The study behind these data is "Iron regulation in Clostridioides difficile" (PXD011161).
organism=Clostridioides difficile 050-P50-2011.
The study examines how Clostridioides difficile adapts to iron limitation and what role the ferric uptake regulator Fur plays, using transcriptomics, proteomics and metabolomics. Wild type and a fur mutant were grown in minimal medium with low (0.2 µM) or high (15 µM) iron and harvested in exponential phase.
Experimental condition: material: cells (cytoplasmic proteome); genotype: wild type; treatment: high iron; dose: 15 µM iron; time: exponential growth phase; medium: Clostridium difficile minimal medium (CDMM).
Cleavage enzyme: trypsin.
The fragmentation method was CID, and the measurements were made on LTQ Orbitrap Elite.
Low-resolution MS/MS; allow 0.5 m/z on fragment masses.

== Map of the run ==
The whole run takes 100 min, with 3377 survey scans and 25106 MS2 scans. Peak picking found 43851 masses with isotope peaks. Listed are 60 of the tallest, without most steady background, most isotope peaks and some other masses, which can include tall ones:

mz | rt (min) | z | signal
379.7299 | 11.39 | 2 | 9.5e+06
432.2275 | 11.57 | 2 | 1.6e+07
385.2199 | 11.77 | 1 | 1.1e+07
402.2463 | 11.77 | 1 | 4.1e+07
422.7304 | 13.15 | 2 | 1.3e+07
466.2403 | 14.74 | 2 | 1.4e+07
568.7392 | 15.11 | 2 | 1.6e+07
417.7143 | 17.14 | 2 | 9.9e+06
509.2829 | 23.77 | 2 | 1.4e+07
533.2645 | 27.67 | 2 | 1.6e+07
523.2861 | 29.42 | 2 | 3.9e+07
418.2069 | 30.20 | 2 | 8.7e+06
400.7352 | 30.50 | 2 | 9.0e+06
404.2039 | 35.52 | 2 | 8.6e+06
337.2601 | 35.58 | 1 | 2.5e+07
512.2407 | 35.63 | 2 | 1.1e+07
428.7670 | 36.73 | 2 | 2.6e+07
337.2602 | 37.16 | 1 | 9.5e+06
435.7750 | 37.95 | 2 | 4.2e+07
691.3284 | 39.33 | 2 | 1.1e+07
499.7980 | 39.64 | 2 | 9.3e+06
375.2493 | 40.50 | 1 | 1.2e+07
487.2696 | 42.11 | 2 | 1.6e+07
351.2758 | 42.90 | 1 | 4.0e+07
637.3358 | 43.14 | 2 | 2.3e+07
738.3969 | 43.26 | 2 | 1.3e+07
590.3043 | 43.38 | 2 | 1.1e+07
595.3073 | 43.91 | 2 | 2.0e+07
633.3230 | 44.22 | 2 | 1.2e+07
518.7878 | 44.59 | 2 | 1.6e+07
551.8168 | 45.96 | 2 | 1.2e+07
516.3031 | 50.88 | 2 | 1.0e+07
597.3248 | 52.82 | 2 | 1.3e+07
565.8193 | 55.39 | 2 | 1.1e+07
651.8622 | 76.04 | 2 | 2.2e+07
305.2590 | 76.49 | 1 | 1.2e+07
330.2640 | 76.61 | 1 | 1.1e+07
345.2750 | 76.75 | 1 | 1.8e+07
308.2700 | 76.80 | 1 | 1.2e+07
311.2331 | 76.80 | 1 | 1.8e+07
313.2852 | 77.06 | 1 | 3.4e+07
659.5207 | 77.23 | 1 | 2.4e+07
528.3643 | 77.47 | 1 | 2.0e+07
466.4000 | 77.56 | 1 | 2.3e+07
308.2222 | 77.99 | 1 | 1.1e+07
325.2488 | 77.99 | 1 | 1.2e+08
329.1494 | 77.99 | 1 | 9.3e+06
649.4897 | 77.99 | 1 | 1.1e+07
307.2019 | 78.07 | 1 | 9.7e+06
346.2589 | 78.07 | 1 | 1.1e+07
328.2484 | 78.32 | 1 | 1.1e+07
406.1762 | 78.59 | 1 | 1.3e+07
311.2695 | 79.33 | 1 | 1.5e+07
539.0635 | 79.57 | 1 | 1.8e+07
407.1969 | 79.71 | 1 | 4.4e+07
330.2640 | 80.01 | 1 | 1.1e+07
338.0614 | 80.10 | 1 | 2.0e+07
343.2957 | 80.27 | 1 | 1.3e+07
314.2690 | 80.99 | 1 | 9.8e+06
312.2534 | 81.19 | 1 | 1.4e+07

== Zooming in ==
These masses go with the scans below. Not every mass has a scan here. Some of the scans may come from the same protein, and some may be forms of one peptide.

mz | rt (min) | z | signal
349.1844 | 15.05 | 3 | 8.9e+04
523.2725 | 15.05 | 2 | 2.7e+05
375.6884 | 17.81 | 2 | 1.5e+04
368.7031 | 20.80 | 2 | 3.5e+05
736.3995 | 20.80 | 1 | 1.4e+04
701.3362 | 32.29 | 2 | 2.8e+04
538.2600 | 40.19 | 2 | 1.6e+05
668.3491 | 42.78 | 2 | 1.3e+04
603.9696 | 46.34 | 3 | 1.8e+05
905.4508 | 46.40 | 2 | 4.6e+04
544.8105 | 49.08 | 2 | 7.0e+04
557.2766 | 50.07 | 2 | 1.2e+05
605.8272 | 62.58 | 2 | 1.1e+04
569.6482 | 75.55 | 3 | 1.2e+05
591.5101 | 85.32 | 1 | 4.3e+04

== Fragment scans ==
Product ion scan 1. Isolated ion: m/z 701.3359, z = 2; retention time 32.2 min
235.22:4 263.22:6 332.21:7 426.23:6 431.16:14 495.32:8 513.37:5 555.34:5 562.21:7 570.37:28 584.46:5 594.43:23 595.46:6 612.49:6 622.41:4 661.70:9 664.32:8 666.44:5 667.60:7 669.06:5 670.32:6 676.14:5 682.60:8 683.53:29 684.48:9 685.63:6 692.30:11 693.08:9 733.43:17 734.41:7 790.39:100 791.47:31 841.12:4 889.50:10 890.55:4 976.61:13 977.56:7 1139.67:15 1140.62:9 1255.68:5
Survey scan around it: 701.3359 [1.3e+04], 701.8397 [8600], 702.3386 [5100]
Marked peaks: y5 = 562.21; y7 +GN = 733.43; y8 +G = 790.39; y9 +V = 889.50; y10 +S = 976.61; y11 +Y = 1139.67; y11(2+) = 570.37; b2 +YV = 263.22; b3 +Y = 426.23; b4 +S = 513.37; b5 +V = 612.49; b12 = 1255.68; b4-18 = 495.32; b5-18 = 594.43; a2 = 235.22; a5 = 584.46; precursor-18(2+) = 692.30; b5-18 M+1 = 595.46; y7 M+1 = 734.41; y8 M+1 = 791.47; y9 M+1 = 890.55; y10 M+1 = 977.56; y11 M+1 = 1140.62
Hits: {"YVYSVGGNQEASK": "almost certain"}
Source protein: ABC transporter permease (KRQ00_003266, A0A9P3WVU8)

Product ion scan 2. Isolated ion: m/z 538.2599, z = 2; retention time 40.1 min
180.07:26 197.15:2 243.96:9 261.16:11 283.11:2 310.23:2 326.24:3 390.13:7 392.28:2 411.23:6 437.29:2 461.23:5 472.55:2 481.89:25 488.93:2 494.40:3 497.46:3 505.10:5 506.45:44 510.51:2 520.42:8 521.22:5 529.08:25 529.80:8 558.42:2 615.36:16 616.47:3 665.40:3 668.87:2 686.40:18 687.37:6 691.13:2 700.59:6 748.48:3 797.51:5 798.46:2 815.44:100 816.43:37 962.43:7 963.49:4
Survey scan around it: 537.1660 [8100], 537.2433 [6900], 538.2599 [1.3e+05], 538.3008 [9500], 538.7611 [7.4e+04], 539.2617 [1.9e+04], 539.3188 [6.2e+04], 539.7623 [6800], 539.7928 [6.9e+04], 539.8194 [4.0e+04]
Marked peaks: y2 +YK = 310.23; y3 +T = 411.23; y5 +GF = 615.36; y6 +A = 686.40; y7 +E = 815.44; y8 +M[Oxidation] = 962.43; y8(2+) = 481.89; b2 +LM[Oxidation] = 261.16; b3 +E = 390.13; b4 +A = 461.23; b6 +GF = 665.40; y7-18 = 797.51; b7-18 = 748.48; precursor-18(2+) = 529.08; y5 M+1 = 616.47; y6 M+1 = 687.37; y7 M+1 = 816.43; y8 M+1 = 963.49
Hits: {"LM[Oxidation]EAGFTYK": "almost certain"}
Source protein: Stage V sporulation protein B (spoVB, A0AAX3H1H7)

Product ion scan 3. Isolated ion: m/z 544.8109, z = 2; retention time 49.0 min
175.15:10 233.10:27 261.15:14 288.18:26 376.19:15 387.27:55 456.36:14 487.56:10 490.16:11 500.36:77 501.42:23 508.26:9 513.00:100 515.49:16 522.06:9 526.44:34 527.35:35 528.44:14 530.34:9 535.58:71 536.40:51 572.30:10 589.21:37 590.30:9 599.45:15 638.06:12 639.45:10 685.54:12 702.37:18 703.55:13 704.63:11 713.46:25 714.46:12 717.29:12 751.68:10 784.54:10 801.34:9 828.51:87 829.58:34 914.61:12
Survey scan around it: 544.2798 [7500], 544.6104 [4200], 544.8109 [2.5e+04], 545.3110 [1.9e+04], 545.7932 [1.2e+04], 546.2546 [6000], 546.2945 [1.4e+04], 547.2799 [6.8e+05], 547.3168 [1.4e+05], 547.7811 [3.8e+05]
Marked peaks: y1 +R = 175.15; y2 +I = 288.18; y3 +V = 387.27; y4 +I = 500.36; y5 +V = 599.45; y6 +N = 713.46; y7 +D = 828.51; b2 +M[Oxidation]I = 261.15; b3 +D = 376.19; b4 +N = 490.16; b5 +V = 589.21; b6 +I = 702.37; b7 +V = 801.34; b8 +I = 914.61; b5-17 = 572.30; a2 = 233.10; precursor-18(2+) = 535.58; y4 M+1 = 501.42; b5 M+1 = 590.30; y6 M+1 = 714.46; y7 M+1 = 829.58
Hits: {"M[Oxidation]IDNVIVIR": "almost certain"}
Source protein: Stage V sporulation protein B (spoVB, A0AAX3H1H7)

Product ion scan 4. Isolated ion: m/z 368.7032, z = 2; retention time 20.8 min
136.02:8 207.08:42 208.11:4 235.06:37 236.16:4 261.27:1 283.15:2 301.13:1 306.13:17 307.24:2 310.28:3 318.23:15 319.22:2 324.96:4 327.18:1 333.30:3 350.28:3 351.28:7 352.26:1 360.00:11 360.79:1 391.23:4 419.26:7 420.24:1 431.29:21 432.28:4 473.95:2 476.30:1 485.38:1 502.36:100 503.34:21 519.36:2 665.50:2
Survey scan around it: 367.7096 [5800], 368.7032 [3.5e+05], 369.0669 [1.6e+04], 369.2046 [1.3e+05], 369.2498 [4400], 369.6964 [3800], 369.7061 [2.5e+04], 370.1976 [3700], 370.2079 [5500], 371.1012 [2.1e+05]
Marked peaks: y3 +GNK = 318.23; y4 +L = 431.29; y5 +A = 502.36; y6(2+) +Y = 333.30; b2 +AY = 235.06; b3 +A = 306.13; b4 +L = 419.26; b5 +G = 476.30; a2 = 207.08; a4 = 391.23; precursor-18(2+) = 360.00; imm Y = 136.02; b4 M+1 = 420.24; y4 M+1 = 432.28; y5 M+1 = 503.34
Hits: {"AYALGNK": "almost certain"}
Source protein: Stage V sporulation protein B (spoVB, A0AAX3H1H7)

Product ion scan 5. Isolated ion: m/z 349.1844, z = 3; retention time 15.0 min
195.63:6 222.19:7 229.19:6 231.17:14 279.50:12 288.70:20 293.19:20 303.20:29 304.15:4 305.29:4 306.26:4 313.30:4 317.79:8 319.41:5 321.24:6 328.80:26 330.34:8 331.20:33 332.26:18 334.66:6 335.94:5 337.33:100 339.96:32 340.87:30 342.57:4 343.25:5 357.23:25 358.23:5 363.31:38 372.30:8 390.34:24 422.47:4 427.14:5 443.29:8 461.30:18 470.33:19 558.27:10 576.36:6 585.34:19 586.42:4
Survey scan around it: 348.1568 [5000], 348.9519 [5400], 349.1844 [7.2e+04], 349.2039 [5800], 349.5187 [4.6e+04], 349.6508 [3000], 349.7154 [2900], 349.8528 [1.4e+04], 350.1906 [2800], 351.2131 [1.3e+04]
Marked peaks: y2 +QR = 303.20; y3 +S = 390.34; y3(2+) = 195.63; y4 +A = 461.30; y4(2+) = 231.17; y5 +D = 576.36; y5(2+) = 288.70; b3 +RAE = 357.23; b4 +I = 470.33; b5 +D = 585.34; b5(2+) = 293.19; b6(2+) +A = 328.80; y4-18 = 443.29; y5-18 = 558.27; b7-18(2+) = 363.31; b7(2+) or y3-18 = 372.30; b3 M+1 = 358.23; b5 M+1 = 586.42
Hits: {"RAEIDASQR": "almost certain"}
Source protein: Stage V sporulation protein B (spoVB, A0AAX3H1H7)

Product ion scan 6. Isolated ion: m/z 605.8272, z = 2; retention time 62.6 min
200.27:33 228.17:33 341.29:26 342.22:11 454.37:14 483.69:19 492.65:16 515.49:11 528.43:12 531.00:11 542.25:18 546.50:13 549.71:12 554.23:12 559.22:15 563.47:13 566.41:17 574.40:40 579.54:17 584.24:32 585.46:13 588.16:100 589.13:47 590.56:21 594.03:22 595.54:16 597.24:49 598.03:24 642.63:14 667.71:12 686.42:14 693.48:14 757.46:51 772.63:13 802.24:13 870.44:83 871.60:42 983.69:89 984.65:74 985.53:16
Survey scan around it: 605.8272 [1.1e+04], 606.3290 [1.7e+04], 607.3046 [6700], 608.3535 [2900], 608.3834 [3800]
Marked peaks: y5 = 642.63; y6 +D = 757.46; y7 +L = 870.44; y8 +I = 983.69; y8(2+) = 492.65; b2 +NI = 228.17; b3 +I = 341.29; b4 +L = 454.37; a2 = 200.27; precursor-18(2+) = 597.24; y7 M+1 = 871.60
Hits: {"NIILDQYGFK": "highly likely"}
Source protein: histidine kinase (phoR_3, A0AAX3GVJ5)

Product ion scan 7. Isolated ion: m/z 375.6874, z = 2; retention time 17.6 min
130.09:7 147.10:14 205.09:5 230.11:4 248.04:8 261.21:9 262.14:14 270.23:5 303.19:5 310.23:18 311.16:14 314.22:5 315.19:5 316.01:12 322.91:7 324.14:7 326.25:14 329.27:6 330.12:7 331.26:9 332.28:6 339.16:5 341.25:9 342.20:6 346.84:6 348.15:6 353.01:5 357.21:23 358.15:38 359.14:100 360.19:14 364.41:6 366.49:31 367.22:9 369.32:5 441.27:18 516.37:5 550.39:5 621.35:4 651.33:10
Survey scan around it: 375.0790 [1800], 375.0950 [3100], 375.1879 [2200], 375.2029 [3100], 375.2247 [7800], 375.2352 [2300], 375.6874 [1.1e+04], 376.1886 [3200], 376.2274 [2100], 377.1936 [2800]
Marked peaks: y1 +K = 147.10; y6 = 550.39; y7 +A = 621.35; b4 = 329.27; y1-17 = 130.09; a3 = 230.11; precursor-18(2+) = 366.49
Hits: {"EAGASTSK": "less likely"}
Source protein: Phage-related minor tail protein (SAMEA3375112_01988, A0A9X8RJ17), if the peptide is right

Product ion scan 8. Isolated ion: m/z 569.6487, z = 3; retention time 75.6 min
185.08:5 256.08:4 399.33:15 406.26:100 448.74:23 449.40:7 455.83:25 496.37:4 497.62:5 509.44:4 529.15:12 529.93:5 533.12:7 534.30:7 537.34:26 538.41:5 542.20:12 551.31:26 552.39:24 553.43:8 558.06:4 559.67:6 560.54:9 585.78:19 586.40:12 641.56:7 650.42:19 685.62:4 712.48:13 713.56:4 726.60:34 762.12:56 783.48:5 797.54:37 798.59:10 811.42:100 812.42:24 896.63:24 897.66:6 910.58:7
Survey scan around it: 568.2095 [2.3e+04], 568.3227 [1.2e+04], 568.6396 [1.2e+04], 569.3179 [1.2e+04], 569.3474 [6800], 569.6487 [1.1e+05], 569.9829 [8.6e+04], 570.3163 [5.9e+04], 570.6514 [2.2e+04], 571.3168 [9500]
Marked peaks: y4 = 496.37; y7 +PAM[Oxidation] = 811.42; y8 +V = 910.58; y8(2+) = 455.83; y9(2+) +F = 529.15; y10(2+) +L = 585.78; y13(2+) +PAL = 726.60; y14(2+) +A = 762.12; b2 +AI = 185.08; b3 +A = 256.08; b6 +PAL = 537.34; b7 +L = 650.42; b8 +F = 797.54; b8(2+) = 399.33; b9 +V = 896.63; b9(2+) = 448.74; b10(2+) +P = 497.62; b11(2+) +A = 533.12; b14(2+) +M[Oxidation]SA = 685.62; a6 = 509.44; b5-18 or y7(2+) = 406.26; b6 M+1 = 538.41; b8 M+1 = 798.59; y7 M+1 = 812.42; b9 M+1 = 897.66
Hits: {"AIAPALLFVPAM[Oxidation]SAYR": "highly likely"}
Source protein: Stage V sporulation protein B (spoVB, A0AAX3H1H7)

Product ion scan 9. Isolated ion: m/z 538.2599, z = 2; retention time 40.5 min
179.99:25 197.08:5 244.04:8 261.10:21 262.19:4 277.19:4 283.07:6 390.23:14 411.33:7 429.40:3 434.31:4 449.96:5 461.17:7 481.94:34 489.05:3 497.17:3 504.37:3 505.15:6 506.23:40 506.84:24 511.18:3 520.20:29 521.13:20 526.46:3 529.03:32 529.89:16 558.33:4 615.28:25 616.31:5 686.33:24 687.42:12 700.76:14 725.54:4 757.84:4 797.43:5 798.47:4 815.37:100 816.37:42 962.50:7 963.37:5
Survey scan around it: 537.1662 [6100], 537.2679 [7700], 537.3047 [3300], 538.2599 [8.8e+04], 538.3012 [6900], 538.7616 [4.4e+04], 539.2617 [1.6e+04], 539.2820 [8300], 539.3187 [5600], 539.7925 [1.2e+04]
The same precursor as scan 2 and at about the same time. The peaks in common include that scan's b3, b4, y3, y5, y6, y7, y8 and y8(2+).
Marked peaks: y3 +TYK = 411.33; y4 +F = 558.33; y5 +G = 615.28; y6 +A = 686.33; y7 +E = 815.37; y8 +M[Oxidation] = 962.50; y8(2+) = 481.94; b2 +LM[Oxidation] = 261.10; b3 +E = 390.23; b4 +A = 461.17; y7-18 = 797.43; b2-17 = 244.04; precursor-18(2+) = 529.03; y5 M+1 = 616.31; y6 M+1 = 687.42; y7 M+1 = 816.37
Hits: {"LM[Oxidation]EAGFTYK": "almost certain"}
Source protein: Stage V sporulation protein B (spoVB, A0AAX3H1H7)

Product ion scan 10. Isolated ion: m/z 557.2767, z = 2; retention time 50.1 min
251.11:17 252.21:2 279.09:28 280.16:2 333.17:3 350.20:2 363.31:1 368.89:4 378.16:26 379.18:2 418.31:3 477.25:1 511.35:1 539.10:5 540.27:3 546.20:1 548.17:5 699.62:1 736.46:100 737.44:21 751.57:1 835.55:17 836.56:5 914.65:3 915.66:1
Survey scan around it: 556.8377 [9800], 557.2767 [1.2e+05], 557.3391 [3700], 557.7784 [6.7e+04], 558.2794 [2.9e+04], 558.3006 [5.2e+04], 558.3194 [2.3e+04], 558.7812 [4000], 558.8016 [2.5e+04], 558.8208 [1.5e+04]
Marked peaks: y3 +TDK = 363.31; y6 +PYI = 736.46; y6(2+) = 368.89; y7 +V = 835.55; y7(2+) = 418.31; b2 +DY = 279.09; b3 +V = 378.16; a2 = 251.11; a3 = 350.20; b3 M+1 = 379.18; y6 M+1 = 737.44; y7 M+1 = 836.56
Hits: {"DYVPYITDK": "highly likely"}
Source protein: Oligopeptide transporter (SAMEA1710456_02802, A0AAX3H2B1)

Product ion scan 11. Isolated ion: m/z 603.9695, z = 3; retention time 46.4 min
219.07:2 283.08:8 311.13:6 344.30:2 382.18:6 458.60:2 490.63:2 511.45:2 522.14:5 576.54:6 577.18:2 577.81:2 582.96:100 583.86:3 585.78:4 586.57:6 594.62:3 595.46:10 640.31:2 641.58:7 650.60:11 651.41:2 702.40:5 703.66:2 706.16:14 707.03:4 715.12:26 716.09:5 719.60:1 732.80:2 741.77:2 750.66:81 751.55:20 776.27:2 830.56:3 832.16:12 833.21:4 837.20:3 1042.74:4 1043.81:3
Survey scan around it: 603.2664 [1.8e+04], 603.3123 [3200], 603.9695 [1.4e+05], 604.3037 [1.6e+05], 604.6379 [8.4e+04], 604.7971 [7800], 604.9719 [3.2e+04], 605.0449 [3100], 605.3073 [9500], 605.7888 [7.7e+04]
Marked peaks: y6 = 702.40; y7 +Q = 830.56; y9 +PD = 1042.74; y10(2+) +K = 585.78; y11(2+) +E = 650.60; y12(2+) +E = 715.12; y13(2+) +A = 750.66; y14(2+) +Y = 832.16; b2 +M[Oxidation]Y = 311.13; b3 +A = 382.18; b5 +EE = 640.31; b8(2+) +KPD = 490.63; y11-18(2+) = 641.58; y12-18(2+) = 706.16; b10-18(2+) = 595.46; a2 = 283.08; y9 M+1 = 1043.81
Hits: {"M[Oxidation]YAEEKPDQVTEIIK": "almost certain"}
Source protein: Flagellar M-ring protein (fliF, Q18CY4)

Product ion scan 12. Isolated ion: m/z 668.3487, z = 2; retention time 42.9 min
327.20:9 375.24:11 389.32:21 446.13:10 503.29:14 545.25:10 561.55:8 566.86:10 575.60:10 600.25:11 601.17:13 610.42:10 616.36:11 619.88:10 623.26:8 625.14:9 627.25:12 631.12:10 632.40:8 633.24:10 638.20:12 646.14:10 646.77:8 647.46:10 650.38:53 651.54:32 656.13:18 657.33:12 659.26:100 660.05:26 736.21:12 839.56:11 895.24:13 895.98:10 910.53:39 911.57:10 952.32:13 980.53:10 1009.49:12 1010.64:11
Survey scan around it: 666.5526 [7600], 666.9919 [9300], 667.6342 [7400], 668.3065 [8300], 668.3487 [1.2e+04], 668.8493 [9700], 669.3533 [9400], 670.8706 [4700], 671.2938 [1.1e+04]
Marked peaks: y3 +NQK = 389.32; y5 +GV = 545.25; y8 +DSY = 910.53; y9 +V = 1009.49; b3 +VNI = 327.20; b6-18 = 610.42; precursor-18(2+) = 659.26; y8 M+1 = 911.57
Hits: {"VNIVDSYGVNQK": "highly likely"}
Source protein: histidine kinase (saeS, A0AB74R274)

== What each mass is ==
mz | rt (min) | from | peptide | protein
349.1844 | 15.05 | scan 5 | RAEIDASQR | spoVB
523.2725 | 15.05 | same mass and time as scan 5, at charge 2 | RAEIDASQR | spoVB
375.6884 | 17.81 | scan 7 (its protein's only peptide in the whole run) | EAGASTSK (only a guess) | Phage-related minor tail protein (A0A9X8RJ17), if the peptide is right (rests on one peptide)
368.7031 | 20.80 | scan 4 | AYALGNK | spoVB
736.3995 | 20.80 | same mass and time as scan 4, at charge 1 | AYALGNK | spoVB
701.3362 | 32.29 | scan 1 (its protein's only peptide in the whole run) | YVYSVGGNQEASK | ABC transporter permease (A0A9P3WVU8) (rests on one peptide)
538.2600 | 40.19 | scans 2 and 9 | LM[Oxidation]EAGFTYK | spoVB
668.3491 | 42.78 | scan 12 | VNIVDSYGVNQK | saeS
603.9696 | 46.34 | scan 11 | M[Oxidation]YAEEKPDQVTEIIK | fliF
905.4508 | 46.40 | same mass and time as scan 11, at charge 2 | M[Oxidation]YAEEKPDQVTEIIK | fliF
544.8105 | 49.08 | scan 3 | M[Oxidation]IDNVIVIR | spoVB
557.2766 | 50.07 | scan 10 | DYVPYITDK | Oligopeptide transporter (A0AAX3H2B1)
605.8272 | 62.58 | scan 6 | NIILDQYGFK | histidine kinase (A0AAX3GVJ5)
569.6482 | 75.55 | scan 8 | AIAPALLFVPAM[Oxidation]SAYR | spoVB
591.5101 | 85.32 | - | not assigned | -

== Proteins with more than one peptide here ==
- Scans 2, 3, 4, 5, 8 and 9: 5 peptides of Stage V sporulation protein B (spoVB, A0AAX3H1H7). These scans cover residues 130-145, 219-227, 259-267, 269-277 and 315-321 of its 537 residues.